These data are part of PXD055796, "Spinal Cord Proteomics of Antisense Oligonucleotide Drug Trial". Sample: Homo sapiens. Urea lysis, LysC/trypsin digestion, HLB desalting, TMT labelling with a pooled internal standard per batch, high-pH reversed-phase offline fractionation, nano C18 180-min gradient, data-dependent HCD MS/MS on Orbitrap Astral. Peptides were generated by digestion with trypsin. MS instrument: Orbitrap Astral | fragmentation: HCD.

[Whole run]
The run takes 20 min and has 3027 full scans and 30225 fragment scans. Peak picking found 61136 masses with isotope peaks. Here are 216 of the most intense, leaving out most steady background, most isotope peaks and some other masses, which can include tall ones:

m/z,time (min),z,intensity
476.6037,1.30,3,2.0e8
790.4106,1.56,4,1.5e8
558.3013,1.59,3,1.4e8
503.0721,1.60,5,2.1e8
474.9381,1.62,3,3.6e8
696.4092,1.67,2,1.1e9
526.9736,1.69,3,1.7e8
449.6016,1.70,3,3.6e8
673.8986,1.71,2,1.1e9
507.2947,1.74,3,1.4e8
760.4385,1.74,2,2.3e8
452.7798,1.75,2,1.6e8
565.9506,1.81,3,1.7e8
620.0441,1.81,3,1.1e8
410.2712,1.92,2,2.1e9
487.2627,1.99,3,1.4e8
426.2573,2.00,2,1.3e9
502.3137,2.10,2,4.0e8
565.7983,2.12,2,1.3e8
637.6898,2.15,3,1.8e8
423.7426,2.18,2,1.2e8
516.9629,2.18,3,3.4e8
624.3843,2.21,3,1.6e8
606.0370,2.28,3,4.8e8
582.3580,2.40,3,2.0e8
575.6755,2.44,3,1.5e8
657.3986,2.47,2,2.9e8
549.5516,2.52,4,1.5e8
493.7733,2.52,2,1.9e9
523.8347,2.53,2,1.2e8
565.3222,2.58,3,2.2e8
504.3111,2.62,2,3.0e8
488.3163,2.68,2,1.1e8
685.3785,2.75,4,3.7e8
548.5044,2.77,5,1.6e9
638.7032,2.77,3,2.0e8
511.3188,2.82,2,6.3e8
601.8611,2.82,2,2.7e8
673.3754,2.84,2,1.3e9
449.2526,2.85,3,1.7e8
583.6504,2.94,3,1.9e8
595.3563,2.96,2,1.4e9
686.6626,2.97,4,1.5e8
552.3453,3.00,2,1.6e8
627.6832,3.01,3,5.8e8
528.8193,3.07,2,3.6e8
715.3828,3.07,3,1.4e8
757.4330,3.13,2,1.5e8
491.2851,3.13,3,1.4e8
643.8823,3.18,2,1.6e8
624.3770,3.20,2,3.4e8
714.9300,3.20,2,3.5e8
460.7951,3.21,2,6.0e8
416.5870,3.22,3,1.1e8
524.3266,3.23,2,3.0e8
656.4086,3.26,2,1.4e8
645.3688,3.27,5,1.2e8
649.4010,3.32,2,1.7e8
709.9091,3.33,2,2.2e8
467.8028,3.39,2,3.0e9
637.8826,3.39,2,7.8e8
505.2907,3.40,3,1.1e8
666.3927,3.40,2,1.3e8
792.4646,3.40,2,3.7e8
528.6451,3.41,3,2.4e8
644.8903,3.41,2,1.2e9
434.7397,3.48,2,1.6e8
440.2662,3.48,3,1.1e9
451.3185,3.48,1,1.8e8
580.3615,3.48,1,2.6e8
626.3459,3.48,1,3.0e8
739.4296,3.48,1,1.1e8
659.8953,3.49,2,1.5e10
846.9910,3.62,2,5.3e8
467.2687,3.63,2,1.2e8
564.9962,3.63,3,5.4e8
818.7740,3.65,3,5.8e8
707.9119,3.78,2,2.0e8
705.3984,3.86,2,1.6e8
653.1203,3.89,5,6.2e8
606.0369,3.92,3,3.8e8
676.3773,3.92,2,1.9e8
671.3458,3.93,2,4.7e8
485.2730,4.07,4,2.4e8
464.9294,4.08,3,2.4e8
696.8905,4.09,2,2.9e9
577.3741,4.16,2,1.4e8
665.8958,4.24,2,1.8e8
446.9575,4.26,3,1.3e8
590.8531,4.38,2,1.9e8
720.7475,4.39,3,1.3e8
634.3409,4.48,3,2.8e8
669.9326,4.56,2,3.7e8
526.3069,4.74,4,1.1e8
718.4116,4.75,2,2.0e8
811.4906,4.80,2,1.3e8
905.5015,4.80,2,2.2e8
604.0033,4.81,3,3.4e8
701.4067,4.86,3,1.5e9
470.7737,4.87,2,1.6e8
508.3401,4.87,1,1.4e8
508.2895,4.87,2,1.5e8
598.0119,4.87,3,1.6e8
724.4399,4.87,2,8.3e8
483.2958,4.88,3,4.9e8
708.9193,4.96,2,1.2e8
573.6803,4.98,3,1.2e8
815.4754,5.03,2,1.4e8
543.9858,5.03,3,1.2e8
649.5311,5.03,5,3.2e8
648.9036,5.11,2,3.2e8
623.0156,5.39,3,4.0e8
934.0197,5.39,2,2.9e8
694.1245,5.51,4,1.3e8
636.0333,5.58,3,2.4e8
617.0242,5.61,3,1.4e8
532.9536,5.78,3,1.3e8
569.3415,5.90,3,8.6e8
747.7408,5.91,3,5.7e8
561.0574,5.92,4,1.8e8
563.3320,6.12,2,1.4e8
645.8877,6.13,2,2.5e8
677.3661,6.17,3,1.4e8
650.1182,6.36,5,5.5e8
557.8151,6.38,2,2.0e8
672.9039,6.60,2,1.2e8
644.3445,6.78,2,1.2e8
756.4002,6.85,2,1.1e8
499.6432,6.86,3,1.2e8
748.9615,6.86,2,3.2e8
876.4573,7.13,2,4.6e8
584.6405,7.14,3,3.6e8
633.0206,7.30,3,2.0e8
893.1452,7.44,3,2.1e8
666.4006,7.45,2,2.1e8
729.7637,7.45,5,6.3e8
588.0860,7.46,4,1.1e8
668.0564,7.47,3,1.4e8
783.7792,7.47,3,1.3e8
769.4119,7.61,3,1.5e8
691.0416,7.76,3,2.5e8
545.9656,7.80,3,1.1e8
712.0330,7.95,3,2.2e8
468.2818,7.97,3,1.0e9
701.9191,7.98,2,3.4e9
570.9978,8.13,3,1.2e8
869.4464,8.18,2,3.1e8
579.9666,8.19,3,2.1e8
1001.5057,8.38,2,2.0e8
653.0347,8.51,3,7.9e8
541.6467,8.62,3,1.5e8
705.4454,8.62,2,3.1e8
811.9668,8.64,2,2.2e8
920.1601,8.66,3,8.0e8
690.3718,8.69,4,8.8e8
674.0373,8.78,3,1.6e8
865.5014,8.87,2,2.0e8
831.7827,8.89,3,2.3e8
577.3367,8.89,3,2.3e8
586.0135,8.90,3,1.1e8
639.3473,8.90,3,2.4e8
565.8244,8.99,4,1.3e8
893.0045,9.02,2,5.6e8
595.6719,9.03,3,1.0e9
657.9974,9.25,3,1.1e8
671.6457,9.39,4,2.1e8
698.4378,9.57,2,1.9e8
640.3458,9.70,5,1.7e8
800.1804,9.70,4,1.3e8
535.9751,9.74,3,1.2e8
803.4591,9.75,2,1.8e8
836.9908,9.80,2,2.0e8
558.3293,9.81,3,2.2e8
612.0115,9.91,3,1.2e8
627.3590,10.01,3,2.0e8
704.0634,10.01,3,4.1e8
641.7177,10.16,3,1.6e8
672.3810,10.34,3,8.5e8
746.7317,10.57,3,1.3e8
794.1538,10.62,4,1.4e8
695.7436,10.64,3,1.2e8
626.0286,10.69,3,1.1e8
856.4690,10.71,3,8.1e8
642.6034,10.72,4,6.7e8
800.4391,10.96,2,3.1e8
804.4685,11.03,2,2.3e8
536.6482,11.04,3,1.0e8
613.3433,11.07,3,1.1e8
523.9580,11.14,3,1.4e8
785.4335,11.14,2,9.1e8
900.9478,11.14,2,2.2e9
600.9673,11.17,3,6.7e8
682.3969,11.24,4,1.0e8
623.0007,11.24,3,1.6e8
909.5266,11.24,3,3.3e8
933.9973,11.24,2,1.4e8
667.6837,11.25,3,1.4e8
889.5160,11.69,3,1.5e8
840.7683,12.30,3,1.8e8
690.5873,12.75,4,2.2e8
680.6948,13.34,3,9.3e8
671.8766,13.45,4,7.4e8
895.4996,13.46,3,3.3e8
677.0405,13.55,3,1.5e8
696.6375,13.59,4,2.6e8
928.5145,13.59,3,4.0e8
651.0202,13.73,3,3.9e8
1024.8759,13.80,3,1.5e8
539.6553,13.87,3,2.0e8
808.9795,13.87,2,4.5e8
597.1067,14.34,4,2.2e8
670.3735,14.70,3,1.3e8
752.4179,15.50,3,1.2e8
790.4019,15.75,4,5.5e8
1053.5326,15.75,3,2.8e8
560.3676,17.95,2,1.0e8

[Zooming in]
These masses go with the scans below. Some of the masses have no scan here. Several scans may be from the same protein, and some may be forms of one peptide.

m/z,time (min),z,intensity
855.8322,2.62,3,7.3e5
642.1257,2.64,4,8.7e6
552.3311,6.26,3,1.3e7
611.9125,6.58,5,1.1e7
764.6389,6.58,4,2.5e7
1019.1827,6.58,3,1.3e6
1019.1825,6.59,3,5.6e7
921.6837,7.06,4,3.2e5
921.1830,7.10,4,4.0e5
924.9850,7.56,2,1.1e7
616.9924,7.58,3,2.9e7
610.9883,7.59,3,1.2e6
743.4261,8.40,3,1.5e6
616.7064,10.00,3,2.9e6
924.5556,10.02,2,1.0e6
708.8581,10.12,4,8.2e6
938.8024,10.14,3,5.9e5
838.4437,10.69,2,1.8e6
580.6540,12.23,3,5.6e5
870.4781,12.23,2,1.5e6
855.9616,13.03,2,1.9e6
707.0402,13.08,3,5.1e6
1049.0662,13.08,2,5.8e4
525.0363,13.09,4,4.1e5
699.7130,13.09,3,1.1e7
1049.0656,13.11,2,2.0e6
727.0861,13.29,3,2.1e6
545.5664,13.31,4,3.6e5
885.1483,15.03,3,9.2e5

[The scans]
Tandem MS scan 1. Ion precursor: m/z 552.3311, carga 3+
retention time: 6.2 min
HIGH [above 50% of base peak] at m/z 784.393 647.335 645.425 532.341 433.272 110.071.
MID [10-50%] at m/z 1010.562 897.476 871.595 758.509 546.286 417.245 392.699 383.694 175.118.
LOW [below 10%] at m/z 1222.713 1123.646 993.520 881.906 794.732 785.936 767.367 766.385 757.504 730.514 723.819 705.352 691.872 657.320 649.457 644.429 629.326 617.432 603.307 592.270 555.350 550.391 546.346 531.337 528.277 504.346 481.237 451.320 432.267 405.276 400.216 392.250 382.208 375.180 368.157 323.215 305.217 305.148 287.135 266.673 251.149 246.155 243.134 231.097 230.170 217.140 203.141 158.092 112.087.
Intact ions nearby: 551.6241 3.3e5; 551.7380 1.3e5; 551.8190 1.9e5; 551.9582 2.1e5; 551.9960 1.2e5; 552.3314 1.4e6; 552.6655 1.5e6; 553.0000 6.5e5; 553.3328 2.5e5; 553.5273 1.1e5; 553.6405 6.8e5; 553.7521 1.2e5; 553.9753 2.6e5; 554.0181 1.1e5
Best match: [TMTpro]-QVILLHTELER [99%]
Fragment matches: [(110.071, "imm H"), (112.087, "imm R-NH3"), (158.092, "y1-NH3+"), (175.118, "y1+"), (231.097, "internal TE"), (243.134, "internal EL"), (251.149, "internal LH"), (287.135, "y2-NH3+"), (368.157, "internal HTE"), (383.694, "y6-H2O++"), (392.699, "y6++"), (400.216, "y3-NH3+"), (405.276, "a1+"), (417.245, "y3+"), (433.272, "b1+"), (481.237, "internal LHTE"), (504.346, "a2+"), (528.277, "y4-H2O+"), (532.341, "b2+"), (546.286, "y4+"), (546.346, "b7-H2O++"), (555.350, "b7++"), (617.432, "a3+"), (629.326, "y5-H2O+"), (645.425, "b3+"), (647.335, "y5+"), (730.514, "a4+"), (758.509, "b4+"), (766.385, "y6-H2O+"), (767.367, "y6-NH3+"), (784.393, "y6+"), (871.595, "b5+"), (897.476, "y7+"), (1010.562, "y8+"), (1123.646, "y9+"), (1222.713, "y10+")]

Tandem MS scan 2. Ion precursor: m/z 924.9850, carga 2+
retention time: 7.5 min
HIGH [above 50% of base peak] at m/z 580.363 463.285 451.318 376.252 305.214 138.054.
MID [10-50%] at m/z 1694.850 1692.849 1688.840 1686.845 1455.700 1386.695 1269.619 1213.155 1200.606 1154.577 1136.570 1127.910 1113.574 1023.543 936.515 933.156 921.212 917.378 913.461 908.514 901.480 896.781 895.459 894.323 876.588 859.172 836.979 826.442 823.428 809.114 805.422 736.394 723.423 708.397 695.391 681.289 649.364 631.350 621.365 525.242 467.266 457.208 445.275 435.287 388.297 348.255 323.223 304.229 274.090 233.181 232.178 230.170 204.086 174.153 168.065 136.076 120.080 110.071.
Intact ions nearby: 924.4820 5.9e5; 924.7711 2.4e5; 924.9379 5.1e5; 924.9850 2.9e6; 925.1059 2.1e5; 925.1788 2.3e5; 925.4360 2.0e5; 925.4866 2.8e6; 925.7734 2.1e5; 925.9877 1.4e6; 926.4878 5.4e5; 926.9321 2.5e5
Best match: [TMTpro]-ASWSSLSMDEK[TMTpro] [99%]
Fragment matches: [(305.214, "cleaved tag"), (348.255, "a1+"), (376.252, "b1+"), (435.287, "a2+"), (445.275, "b2-H2O+"), (451.318, "y1+"), (463.285, "b2+"), (580.363, "y2+"), (621.365, "a3+"), (631.350, "b3-H2O+"), (649.364, "b3+"), (695.391, "y3+"), (708.397, "a4+"), (736.394, "b4+"), (805.422, "b5-H2O+"), (823.428, "b5+"), (826.442, "y4+"), (895.459, "y5-H2O+"), (908.514, "a6+"), (913.461, "y5+"), (936.515, "b6+"), (1023.543, "b7+"), (1113.574, "y7+"), (1136.570, "b8-H2O+"), (1154.577, "b8+"), (1200.606, "y8+"), (1269.619, "b9+"), (1386.695, "y9+"), (1455.700, "y10-H2O+")]

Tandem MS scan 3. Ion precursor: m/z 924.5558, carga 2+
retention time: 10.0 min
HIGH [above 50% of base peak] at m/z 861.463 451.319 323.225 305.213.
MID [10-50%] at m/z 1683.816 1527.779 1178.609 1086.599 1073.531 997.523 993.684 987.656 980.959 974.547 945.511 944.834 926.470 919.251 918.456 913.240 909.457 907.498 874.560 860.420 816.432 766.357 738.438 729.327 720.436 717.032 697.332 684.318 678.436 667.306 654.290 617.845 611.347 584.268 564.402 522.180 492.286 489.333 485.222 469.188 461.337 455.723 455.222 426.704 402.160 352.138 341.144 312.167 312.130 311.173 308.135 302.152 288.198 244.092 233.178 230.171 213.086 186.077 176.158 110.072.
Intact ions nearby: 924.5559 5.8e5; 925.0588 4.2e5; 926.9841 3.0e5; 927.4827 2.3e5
Best match: [TMTpro]-ALEQDLPVNIK[TMTpro] [99%]
Fragment matches: [(305.213, "cleaved tag"), (311.173, "internal PVN"), (451.319, "y1+"), (461.337, "a2+"), (489.333, "b2+"), (564.402, "y2+"), (678.436, "y3+"), (861.463, "b5+"), (874.560, "y5+"), (974.547, "b6+"), (987.656, "y6+")]

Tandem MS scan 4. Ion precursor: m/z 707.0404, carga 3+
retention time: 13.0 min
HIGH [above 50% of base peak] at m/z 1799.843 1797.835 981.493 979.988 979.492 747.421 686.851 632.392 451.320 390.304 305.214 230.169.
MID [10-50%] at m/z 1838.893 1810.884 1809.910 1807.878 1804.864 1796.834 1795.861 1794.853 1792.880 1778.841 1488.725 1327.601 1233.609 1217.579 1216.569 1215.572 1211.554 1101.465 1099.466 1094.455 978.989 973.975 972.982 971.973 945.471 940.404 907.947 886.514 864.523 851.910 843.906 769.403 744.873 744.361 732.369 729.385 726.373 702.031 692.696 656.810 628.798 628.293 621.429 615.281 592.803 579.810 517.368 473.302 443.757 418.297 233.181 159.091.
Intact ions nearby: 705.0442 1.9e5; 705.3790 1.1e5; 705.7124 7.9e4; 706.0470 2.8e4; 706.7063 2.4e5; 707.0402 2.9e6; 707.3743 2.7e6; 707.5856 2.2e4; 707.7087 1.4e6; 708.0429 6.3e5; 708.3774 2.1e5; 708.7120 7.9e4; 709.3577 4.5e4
Best match: unknown

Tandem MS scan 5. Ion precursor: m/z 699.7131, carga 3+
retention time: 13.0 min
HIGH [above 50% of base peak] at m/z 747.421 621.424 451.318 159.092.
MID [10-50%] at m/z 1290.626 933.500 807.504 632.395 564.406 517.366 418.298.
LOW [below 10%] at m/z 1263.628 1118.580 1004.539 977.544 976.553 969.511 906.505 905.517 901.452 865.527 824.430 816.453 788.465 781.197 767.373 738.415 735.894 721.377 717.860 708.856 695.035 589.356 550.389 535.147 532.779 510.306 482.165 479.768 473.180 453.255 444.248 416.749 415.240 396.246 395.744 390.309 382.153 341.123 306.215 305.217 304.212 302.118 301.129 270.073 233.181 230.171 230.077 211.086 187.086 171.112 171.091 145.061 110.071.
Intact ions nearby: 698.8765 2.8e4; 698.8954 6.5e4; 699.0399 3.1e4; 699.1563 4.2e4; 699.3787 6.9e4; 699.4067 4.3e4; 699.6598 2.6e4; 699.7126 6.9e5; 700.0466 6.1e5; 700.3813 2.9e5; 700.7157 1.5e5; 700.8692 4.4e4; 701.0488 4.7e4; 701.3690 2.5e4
Best match: [TMTpro]-IVDDWANDGWGLK[TMTpro] [99%]
Fragment matches: [(159.092, "imm W"), (171.112, "internal GL"), (230.077, "internal ND"), (301.129, "internal GWG"), (390.309, "a1+"), (395.744, "y4-NH3++"), (418.298, "b1+"), (451.318, "y1+"), (473.180, "internal NDGW"), (517.366, "b2+"), (564.406, "y2+"), (621.424, "y3+"), (632.395, "b3+"), (747.421, "b4+"), (807.504, "y4+"), (933.500, "b5+"), (1004.539, "b6+"), (1118.580, "b7+"), (1290.626, "b9+")]

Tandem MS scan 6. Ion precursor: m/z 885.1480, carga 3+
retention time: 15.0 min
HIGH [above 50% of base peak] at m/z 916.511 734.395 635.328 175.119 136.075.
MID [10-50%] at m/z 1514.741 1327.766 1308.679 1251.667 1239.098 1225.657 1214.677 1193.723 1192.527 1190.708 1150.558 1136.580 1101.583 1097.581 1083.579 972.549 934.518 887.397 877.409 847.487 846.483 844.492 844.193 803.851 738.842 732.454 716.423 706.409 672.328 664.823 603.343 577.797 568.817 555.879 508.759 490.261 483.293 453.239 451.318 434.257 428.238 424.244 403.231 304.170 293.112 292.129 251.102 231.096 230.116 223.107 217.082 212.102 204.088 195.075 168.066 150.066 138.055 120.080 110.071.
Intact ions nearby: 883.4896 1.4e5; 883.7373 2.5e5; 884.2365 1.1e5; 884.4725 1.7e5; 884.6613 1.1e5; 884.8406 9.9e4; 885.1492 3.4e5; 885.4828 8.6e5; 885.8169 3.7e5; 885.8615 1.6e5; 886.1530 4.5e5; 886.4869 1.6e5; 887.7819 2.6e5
Best match: [TMTpro]-ENSVLSYQTILEQQILSIDR [99%]
Fragment matches: [(136.075, "imm Y"), (175.119, "y1+"), (212.102, "internal QT-H2O"), (223.107, "internal SY-CO"), (230.116, "internal QT"), (251.102, "internal SY"), (292.129, "internal YQ"), (403.231, "y3+"), (434.257, "b1+"), (483.293, "internal QQIL"), (490.261, "y4+"), (603.343, "y5+"), (635.328, "b3+"), (706.409, "a4+"), (716.423, "y6+"), (734.395, "b4+"), (844.492, "y7+"), (847.487, "b5+"), (916.511, "b6-H2O+"), (934.518, "b6+"), (972.549, "y8+"), (1083.579, "y9-H2O+"), (1097.581, "b7+"), (1101.583, "y9+"), (1214.677, "y10+"), (1225.657, "b8+"), (1308.679, "b9-H2O+"), (1327.766, "y11+")]

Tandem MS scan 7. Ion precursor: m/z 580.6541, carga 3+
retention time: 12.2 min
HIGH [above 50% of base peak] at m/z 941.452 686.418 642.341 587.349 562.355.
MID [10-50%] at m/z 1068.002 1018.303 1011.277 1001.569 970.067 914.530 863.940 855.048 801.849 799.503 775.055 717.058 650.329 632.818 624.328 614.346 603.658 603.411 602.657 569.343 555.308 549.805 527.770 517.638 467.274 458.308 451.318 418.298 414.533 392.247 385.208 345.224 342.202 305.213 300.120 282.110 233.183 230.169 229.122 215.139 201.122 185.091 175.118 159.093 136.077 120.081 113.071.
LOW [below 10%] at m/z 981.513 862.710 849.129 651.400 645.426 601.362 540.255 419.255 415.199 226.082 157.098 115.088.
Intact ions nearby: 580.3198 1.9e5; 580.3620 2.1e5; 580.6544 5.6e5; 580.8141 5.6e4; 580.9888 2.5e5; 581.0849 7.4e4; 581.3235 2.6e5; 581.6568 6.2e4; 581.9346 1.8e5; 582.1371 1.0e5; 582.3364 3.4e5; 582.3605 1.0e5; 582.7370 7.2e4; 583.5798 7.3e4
Best match: [TMTpro]-SYSPSDLVELVAR [99%]
Fragment matches: [(136.077, "imm Y"), (157.098, "internal SP-CO"), (175.118, "y1+"), (185.091, "internal SP"), (282.110, "internal PSD-H2O"), (300.120, "internal PSD"), (305.213, "cleaved tag"), (342.202, "internal LVE"), (345.224, "y3+"), (392.247, "b1+"), (458.308, "y4+"), (549.805, "y10++"), (555.308, "b2+"), (569.343, "y5-H2O+"), (587.349, "y5+"), (614.346, "a3+"), (624.328, "b3-H2O+"), (642.341, "b3+"), (686.418, "y6+"), (799.503, "y7+"), (914.530, "y8+"), (941.452, "b6+"), (1001.569, "y9+")]

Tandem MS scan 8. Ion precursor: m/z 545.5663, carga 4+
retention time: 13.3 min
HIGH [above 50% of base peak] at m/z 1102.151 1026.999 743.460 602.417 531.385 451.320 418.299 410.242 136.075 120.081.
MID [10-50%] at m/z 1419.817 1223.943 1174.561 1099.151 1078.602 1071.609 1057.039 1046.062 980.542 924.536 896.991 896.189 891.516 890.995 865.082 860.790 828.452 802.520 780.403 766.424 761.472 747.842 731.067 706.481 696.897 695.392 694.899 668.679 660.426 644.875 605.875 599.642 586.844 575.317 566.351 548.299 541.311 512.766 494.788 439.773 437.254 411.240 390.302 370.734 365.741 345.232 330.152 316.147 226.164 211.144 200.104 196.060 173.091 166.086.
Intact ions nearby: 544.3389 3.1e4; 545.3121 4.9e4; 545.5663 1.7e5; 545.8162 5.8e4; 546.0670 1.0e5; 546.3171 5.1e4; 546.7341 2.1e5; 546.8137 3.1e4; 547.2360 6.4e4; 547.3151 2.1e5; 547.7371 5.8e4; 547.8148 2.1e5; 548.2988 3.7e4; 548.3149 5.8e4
Best match: [TMTpro]-LLASSDPLAQIAEDK[TMTpro] [99%]
Fragment matches: [(226.164, "y1++"), (390.302, "a1+"), (410.242, "internal PLAQ"), (418.299, "b1+"), (451.320, "y1+"), (531.385, "b2+"), (541.311, "precursor-NH3++++"), (566.351, "y2+"), (602.417, "b3+"), (644.875, "y9++"), (695.392, "y3+"), (766.424, "y4+"), (780.403, "y12-H2O++"), (891.516, "b6+"), (1078.602, "y7+")]

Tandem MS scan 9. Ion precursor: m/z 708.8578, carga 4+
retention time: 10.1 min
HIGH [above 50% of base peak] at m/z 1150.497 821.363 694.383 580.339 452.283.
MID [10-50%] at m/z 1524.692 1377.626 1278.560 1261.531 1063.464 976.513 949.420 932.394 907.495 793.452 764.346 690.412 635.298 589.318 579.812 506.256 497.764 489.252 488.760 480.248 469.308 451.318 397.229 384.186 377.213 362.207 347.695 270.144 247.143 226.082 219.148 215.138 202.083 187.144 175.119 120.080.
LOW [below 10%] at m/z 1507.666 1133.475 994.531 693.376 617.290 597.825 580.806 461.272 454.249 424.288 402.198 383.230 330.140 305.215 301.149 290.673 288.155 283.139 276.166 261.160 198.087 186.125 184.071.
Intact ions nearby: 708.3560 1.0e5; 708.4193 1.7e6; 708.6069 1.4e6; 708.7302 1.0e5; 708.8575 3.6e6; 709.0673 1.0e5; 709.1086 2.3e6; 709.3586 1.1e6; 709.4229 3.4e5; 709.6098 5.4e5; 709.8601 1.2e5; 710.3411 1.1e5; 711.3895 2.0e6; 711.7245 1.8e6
Best match: [TMTpro]-FQNVNSVTIFVQSNQGEEETTR selected as M+1 [99%]
Fragment matches: [(120.080, "imm F"), (175.119, "y1+"), (184.071, "internal NS-H2O"), (187.144, "internal TI-CO"), (202.083, "internal NS"), (215.138, "internal TI"), (219.148, "internal FV-CO"), (247.143, "internal FV"), (261.160, "internal IF"), (270.144, "internal SVT-H2O"), (276.166, "y2+"), (283.139, "internal VNS-H2O"), (288.155, "internal SVT"), (301.149, "internal VNS"), (305.215, "cleaved tag"), (330.140, "internal QSN"), (362.207, "internal TIF"), (377.213, "y3+"), (402.198, "internal NSVT"), (424.288, "a1+"), (452.283, "b1+"), (461.272, "internal VTIF"), (506.256, "y4+"), (580.339, "b2+"), (617.290, "y5-H2O+"), (635.298, "y5+"), (694.383, "b3+"), (764.346, "y6+"), (793.452, "b4+"), (821.363, "y7+"), (907.495, "b5+"), (932.394, "y8-NH3+"), (949.420, "y8+"), (976.513, "b6-H2O+"), (994.531, "b6+"), (1063.464, "y9+"), (1133.475, "y10-NH3+"), (1150.497, "y10+"), (1261.531, "y11-NH3+"), (1278.560, "y11+"), (1377.626, "y12+"), (1507.666, "y13-NH3+"), (1524.692, "y13+")]

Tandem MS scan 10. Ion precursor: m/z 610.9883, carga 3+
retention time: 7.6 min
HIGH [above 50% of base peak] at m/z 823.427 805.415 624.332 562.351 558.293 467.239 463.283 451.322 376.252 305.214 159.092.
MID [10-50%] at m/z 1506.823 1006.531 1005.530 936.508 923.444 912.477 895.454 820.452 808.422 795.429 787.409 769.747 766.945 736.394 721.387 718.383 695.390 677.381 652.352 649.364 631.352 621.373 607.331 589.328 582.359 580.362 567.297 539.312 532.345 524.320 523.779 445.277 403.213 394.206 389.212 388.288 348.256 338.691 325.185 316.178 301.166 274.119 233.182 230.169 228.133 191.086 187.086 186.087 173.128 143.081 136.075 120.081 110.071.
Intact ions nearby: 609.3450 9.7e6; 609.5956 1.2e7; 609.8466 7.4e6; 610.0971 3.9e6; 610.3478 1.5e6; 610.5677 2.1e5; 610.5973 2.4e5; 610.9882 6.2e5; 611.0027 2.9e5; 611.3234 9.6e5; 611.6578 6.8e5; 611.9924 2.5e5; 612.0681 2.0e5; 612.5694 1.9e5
Best match: unknown

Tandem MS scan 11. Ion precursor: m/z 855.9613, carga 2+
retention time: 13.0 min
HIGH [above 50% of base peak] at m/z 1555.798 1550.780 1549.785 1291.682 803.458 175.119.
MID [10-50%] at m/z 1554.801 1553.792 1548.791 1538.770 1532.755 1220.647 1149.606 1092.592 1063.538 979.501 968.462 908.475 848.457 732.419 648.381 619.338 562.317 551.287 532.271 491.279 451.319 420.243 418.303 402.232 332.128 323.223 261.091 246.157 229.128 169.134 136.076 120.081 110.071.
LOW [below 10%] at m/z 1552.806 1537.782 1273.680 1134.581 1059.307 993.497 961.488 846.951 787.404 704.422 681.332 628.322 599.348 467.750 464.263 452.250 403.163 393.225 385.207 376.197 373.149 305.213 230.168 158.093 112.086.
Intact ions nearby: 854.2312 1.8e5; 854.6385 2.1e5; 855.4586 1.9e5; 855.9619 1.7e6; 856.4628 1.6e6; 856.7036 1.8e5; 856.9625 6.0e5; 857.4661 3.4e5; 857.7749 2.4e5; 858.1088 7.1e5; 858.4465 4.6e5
Best match: [TMTpro]-DAAGIAMEAIAFAR [99%]
Fragment matches: [(112.086, "imm R-NH3"), (120.081, "imm F"), (158.093, "y1-NH3+"), (175.119, "y1+"), (229.128, "y2-NH3+"), (246.157, "y2+"), (261.091, "internal ME"), (305.213, "cleaved tag"), (332.128, "internal AME"), (376.197, "y3-NH3+"), (385.207, "internal EAIA"), (393.225, "y3+"), (403.163, "internal AMEA"), (420.243, "b1+"), (464.263, "y4+"), (491.279, "b2+"), (562.317, "b3+"), (619.338, "b4+"), (648.381, "y6+"), (704.422, "a5+"), (732.419, "b5+"), (803.458, "b6+"), (846.951, "precursor-H2O++"), (908.475, "y8+"), (961.488, "y9-H2O+"), (979.501, "y9+"), (1063.538, "b8+"), (1092.592, "y10+"), (1134.581, "b9+"), (1149.606, "y11+"), (1220.647, "y12+"), (1273.680, "y13-H2O+"), (1291.682, "y13+")]

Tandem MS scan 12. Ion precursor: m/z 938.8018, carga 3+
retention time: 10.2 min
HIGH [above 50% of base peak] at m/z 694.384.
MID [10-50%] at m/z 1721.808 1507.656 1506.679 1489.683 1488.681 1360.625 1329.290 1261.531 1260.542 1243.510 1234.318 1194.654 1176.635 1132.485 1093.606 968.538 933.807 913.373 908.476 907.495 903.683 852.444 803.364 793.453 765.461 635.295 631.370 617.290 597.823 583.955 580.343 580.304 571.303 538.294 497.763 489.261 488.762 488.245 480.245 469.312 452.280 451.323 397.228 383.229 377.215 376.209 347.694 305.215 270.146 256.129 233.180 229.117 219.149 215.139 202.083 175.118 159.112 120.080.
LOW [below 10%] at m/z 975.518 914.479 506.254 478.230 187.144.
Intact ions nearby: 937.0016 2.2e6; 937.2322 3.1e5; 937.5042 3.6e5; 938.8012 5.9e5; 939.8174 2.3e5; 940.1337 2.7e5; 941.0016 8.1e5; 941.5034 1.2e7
Best match: [TMTpro]-FQNVNSVTIFVQSN[Ammonia-loss]QGEEETTR [35%] or [TMTpro]-FQNVNSVTIFVQ[Ammonia-loss]SNQGEEETTR [25%] or [TMTpro]-FQNVNSVTIFVQSNQ[Ammonia-loss]GEEETTR [15%]
Fragment matches under the best match: [(120.080, "imm F"), (175.118, "y1+"), (187.144, "internal TI-CO"), (202.083, "internal NS"), (215.139, "internal TI"), (305.215, "cleaved tag"), (377.215, "y3+"), (452.280, "b1+"), (488.245, "y4-H2O+"), (506.254, "y4+"), (580.343, "b2+"), (617.290, "y5-H2O+"), (635.295, "y5+"), (694.384, "b3+"), (765.461, "a4+"), (793.453, "b4+"), (803.364, "y7-H2O+"), (907.495, "b5+"), (1093.606, "b7+"), (1176.635, "b8-H2O+"), (1194.654, "b8+"), (1243.510, "y11-H2O+"), (1261.531, "y11+"), (1489.683, "y13-H2O+"), (1507.656, "y13+"), (1721.808, "y15+")]

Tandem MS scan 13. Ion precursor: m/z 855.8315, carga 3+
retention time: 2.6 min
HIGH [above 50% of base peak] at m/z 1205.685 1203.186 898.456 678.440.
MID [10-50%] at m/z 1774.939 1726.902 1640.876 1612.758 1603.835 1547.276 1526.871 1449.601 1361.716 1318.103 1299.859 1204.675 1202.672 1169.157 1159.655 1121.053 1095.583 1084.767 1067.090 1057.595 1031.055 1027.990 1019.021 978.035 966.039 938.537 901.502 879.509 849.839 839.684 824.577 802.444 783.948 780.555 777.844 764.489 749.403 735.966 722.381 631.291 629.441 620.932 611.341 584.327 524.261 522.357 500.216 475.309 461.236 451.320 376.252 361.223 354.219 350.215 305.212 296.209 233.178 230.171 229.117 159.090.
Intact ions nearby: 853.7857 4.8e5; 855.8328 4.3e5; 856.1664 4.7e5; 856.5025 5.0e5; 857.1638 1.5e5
Best match: [TMTpro]-AK[TMTpro]K[TMTpro]DDTDDEIAK[TMTpro] [99%]
Fragment matches: [(305.212, "cleaved tag"), (376.252, "b1+"), (451.320, "y1+"), (522.357, "y2+"), (620.932, "b3++"), (678.440, "b4++"), (735.966, "b5++"), (764.489, "y4+"), (780.555, "a2+"), (849.839, "precursor-H2O+++"), (879.509, "y5+"), (901.502, "b8++"), (966.039, "b9++"), (1095.583, "y7+")]

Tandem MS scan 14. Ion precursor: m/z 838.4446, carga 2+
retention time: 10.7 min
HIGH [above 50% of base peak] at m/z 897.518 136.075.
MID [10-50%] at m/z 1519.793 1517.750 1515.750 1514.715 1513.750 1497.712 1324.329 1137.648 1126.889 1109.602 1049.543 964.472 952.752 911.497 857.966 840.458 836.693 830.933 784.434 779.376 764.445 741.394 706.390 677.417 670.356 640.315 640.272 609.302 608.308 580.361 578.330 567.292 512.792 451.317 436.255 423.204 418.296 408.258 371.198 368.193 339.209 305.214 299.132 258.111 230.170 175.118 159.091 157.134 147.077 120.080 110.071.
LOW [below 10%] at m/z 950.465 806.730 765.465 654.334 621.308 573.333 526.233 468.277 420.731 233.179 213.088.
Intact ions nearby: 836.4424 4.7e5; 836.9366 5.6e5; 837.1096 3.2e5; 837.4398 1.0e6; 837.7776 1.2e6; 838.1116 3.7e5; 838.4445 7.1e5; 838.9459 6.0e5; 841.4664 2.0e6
Best match: [TMTpro]-MMPDLPNVGLER [99%]
Fragment matches: [(175.118, "y1+"), (305.214, "cleaved tag"), (368.193, "internal PNVG"), (408.258, "a1+"), (436.255, "b1+"), (567.292, "b2+"), (573.333, "y5+"), (670.356, "y6-NH3+"), (779.376, "b4+"), (784.434, "y7+"), (897.518, "y8+"), (1109.602, "y10+")]

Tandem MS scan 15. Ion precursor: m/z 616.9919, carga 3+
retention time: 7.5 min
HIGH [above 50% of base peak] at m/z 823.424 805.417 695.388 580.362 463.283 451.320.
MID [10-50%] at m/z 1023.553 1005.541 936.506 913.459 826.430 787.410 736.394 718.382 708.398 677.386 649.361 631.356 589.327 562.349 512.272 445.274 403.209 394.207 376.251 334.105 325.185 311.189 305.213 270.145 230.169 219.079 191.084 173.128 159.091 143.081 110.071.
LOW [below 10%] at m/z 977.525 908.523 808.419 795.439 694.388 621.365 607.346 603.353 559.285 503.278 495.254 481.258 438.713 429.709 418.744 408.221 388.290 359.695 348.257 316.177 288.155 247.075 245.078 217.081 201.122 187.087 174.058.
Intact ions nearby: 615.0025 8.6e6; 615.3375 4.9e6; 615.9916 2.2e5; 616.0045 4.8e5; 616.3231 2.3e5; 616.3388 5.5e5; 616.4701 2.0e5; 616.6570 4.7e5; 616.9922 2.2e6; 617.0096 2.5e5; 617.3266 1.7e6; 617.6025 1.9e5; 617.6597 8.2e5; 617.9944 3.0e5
Same neutral mass as scan 2, in a different charge state and at about the same time. Shared peaks include that scan's b4+, b5+, b6+, y1+, y2+, y3+, y4+ and y5+.
Best match: [TMTpro]-ASWSSLSMDEK[TMTpro] [99%]
Fragment matches: [(159.091, "imm W"), (173.128, "internal SL-CO"), (191.084, "internal SM-CO"), (201.122, "internal SL"), (217.081, "internal DE-CO"), (219.079, "internal SM"), (245.078, "internal DE"), (247.075, "internal MD"), (270.145, "internal SSL-H2O"), (288.155, "internal SSL"), (305.213, "cleaved tag"), (334.105, "internal SMD"), (348.257, "a1+"), (376.251, "b1+"), (445.274, "b2-H2O+"), (451.320, "y1+"), (463.283, "b2+"), (562.349, "y2-H2O+"), (580.362, "y2+"), (621.365, "a3+"), (631.356, "b3-H2O+"), (649.361, "b3+"), (695.388, "y3+"), (708.398, "a4+"), (718.382, "b4-H2O+"), (736.394, "b4+"), (805.417, "b5-H2O+"), (808.419, "y4-H2O+"), (823.424, "b5+"), (826.430, "y4+"), (913.459, "y5+"), (936.506, "b6+")]

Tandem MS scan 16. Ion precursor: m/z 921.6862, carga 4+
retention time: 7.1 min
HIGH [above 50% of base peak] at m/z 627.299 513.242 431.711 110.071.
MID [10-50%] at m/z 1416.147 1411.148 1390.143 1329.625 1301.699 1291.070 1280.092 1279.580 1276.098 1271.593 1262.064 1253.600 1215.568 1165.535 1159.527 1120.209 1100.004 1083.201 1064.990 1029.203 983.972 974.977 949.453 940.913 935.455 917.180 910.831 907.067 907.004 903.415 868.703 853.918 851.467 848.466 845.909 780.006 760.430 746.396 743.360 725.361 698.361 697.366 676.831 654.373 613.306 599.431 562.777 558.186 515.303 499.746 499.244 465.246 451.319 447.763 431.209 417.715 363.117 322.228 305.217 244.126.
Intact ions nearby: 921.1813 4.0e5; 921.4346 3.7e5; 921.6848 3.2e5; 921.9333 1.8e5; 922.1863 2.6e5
Best match: [TMTpro]-C[Carbamidomethyl]PYHYVEVMAC[Carbamidomethyl]PSGC[Carbamidomethyl]LNGGGQLQAPDRPSR selected as M+3 [90%]
Fragment matches: [(110.071, "imm H"), (363.117, "internal MAC[Carbamidomethyl]"), (431.711, "b4++"), (465.246, "b1+"), (513.242, "b5++"), (515.303, "y4+"), (562.777, "b6++"), (613.306, "y5-NH3+"), (627.299, "b7++"), (676.831, "b8++"), (697.366, "a3+"), (725.361, "b3+"), (935.455, "y18++"), (940.913, "b13-H2O++"), (974.977, "y19-H2O++"), (983.972, "y19++"), (1253.600, "b7+")]

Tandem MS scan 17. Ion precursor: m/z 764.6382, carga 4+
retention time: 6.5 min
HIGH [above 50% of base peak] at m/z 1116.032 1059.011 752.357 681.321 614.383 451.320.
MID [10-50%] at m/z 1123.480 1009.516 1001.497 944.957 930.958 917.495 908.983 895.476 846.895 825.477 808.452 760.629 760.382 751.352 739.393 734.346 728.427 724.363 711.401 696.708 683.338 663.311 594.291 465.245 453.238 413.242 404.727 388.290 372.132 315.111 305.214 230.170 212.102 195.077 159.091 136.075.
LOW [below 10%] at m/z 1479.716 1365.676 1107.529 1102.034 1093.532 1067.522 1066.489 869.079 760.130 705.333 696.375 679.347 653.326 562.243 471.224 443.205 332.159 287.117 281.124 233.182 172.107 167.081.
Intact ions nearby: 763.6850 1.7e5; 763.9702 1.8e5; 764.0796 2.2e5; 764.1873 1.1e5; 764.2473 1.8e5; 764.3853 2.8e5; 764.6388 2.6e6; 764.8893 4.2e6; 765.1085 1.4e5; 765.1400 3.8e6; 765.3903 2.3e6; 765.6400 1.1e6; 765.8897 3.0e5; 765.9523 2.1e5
Best match: [TMTpro]-C[Carbamidomethyl]ESAPGC[Carbamidomethyl]GVWQRPVIDNPNYK[TMTpro] [99%]
Fragment matches: [(136.075, "imm Y"), (159.091, "imm W"), (212.102, "internal NP"), (305.214, "cleaved tag"), (315.111, "internal PGC[Carbamidomethyl]"), (372.132, "internal PGC[Carbamidomethyl]G"), (404.727, "y4-NH3++"), (413.242, "y4++"), (451.320, "y1+"), (465.245, "b1+"), (594.291, "b2+"), (614.383, "y2+"), (653.326, "a3+"), (663.311, "b3-H2O+"), (681.321, "b3+"), (711.401, "y3-NH3+"), (724.363, "a4+"), (728.427, "y3+"), (734.346, "b4-H2O+"), (752.357, "b4+"), (760.130, "precursor-H2O++++"), (760.382, "precursor-NH3++++"), (760.629, "precursor-NH3++++ isotope"), (808.452, "y4-NH3+"), (825.477, "y4+"), (846.895, "b12++"), (908.983, "y12-NH3++"), (917.495, "y12++"), (944.957, "b14++"), (1001.497, "b15++"), (1059.011, "b16++"), (1107.529, "b17-NH3++"), (1116.032, "b17++"), (1123.480, "b8+")]

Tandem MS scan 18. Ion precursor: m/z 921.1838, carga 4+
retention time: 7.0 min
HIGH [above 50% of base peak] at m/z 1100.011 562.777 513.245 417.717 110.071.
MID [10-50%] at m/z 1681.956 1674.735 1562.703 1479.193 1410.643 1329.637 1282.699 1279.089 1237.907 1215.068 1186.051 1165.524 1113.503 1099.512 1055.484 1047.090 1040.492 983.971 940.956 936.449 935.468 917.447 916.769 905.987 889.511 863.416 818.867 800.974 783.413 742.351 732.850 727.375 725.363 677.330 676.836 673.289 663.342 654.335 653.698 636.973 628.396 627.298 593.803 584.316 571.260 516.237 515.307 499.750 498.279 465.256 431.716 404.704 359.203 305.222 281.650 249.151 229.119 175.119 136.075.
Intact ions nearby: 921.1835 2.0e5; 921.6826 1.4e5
Best match: [TMTpro]-C[Carbamidomethyl]PYHYVEVMAC[Carbamidomethyl]PSGC[Carbamidomethyl]LNGGGQLQAPDRPSR selected as M+1 [99%]
Fragment matches: [(110.071, "imm H"), (136.075, "imm Y"), (175.119, "y1+"), (229.119, "internal VE"), (249.151, "y4-H2O++"), (359.203, "y3+"), (431.716, "b4++"), (498.279, "y4-NH3+"), (513.245, "b5++"), (515.307, "y4+"), (562.777, "b6++"), (584.316, "y10++"), (627.298, "b7++"), (676.836, "b8++"), (725.363, "b3+"), (727.375, "y6+"), (742.351, "b9++"), (783.413, "y15++"), (863.416, "y16++"), (935.468, "y18++"), (983.971, "y19++"), (1040.492, "y28+++"), (1055.484, "y20-NH3++"), (1099.512, "y21++"), (1100.011, "y21++ isotope"), (1279.089, "y24++")]

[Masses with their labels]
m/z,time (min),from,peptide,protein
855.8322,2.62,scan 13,[TMTpro]-AK[TMTpro]K[TMTpro]DDTDDEIAK[TMTpro],CANX
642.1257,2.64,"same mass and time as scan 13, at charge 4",[TMTpro]-AK[TMTpro]K[TMTpro]DDTDDEIAK[TMTpro],CANX
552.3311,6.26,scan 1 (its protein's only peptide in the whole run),[TMTpro]-QVILLHTELER,DCAKD (rests on one peptide)
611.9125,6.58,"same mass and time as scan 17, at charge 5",[TMTpro]-C[Carbamidomethyl]ESAPGC[Carbamidomethyl]GVWQRPVIDNPNYK[TMTpro],CANX
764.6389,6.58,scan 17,[TMTpro]-C[Carbamidomethyl]ESAPGC[Carbamidomethyl]GVWQRPVIDNPNYK[TMTpro],CANX
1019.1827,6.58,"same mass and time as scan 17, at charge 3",[TMTpro]-C[Carbamidomethyl]ESAPGC[Carbamidomethyl]GVWQRPVIDNPNYK[TMTpro],CANX
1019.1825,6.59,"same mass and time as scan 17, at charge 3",[TMTpro]-C[Carbamidomethyl]ESAPGC[Carbamidomethyl]GVWQRPVIDNPNYK[TMTpro],CANX
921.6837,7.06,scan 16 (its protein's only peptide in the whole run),[TMTpro]-C[Carbamidomethyl]PYHYVEVMAC[Carbamidomethyl]PSGC[Carbamidomethyl]LNGGGQLQAPDRPSR selected as M+3,CIAO3 (rests on one peptide)
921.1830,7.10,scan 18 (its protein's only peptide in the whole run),[TMTpro]-C[Carbamidomethyl]PYHYVEVMAC[Carbamidomethyl]PSGC[Carbamidomethyl]LNGGGQLQAPDRPSR selected as M+1,CIAO3 (rests on one peptide)
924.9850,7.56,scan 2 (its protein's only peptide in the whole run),[TMTpro]-ASWSSLSMDEK[TMTpro],COX4I1 (rests on one peptide)
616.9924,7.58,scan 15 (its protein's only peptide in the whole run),[TMTpro]-ASWSSLSMDEK[TMTpro],COX4I1 (rests on one peptide)
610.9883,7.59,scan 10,unknown,-
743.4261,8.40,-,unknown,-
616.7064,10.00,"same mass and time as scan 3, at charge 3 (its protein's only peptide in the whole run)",[TMTpro]-ALEQDLPVNIK[TMTpro],CNDP1 (rests on one peptide)
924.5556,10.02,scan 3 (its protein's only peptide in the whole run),[TMTpro]-ALEQDLPVNIK[TMTpro],CNDP1 (rests on one peptide)
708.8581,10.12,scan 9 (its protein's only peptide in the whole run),[TMTpro]-FQNVNSVTIFVQSNQGEEETTR selected as M+1,TXNL1 (rests on one peptide)
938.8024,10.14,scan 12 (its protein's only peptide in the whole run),[TMTpro]-FQNVNSVTIFVQSN[Ammonia-loss]QGEEETTR (only a guess),"TXNL1, if the peptide is right (rests on one peptide)"
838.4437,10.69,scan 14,[TMTpro]-MMPDLPNVGLER,ELP3
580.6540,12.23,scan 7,[TMTpro]-SYSPSDLVELVAR,ELP3
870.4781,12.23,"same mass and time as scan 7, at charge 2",[TMTpro]-SYSPSDLVELVAR,ELP3
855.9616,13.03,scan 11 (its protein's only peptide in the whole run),[TMTpro]-DAAGIAMEAIAFAR,SRPRA (rests on one peptide)
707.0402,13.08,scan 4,unknown,-
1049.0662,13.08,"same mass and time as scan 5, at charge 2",[TMTpro]-IVDDWANDGWGLK[TMTpro],CANX
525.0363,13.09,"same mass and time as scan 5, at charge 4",[TMTpro]-IVDDWANDGWGLK[TMTpro],CANX
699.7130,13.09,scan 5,[TMTpro]-IVDDWANDGWGLK[TMTpro],CANX
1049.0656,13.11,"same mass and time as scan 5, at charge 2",[TMTpro]-IVDDWANDGWGLK[TMTpro],CANX
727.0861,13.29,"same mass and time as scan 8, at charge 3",[TMTpro]-LLASSDPLAQIAEDK[TMTpro],MPI
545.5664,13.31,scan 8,[TMTpro]-LLASSDPLAQIAEDK[TMTpro],MPI
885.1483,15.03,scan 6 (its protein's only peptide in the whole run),[TMTpro]-ENSVLSYQTILEQQILSIDR,PPM1L (rests on one peptide)

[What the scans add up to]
- Scans 5, 13 and 17: 3 peptides of Calnexin (CANX, P27824). These scans cover residues 88-99, 360-380 and 446-458 of its 592 residues.
- Scans 7 and 14: 2 peptides of Elongator complex protein 3 (ELP3, Q9H9T3). These scans cover residues 285-296 and 339-351 of its 547 residues.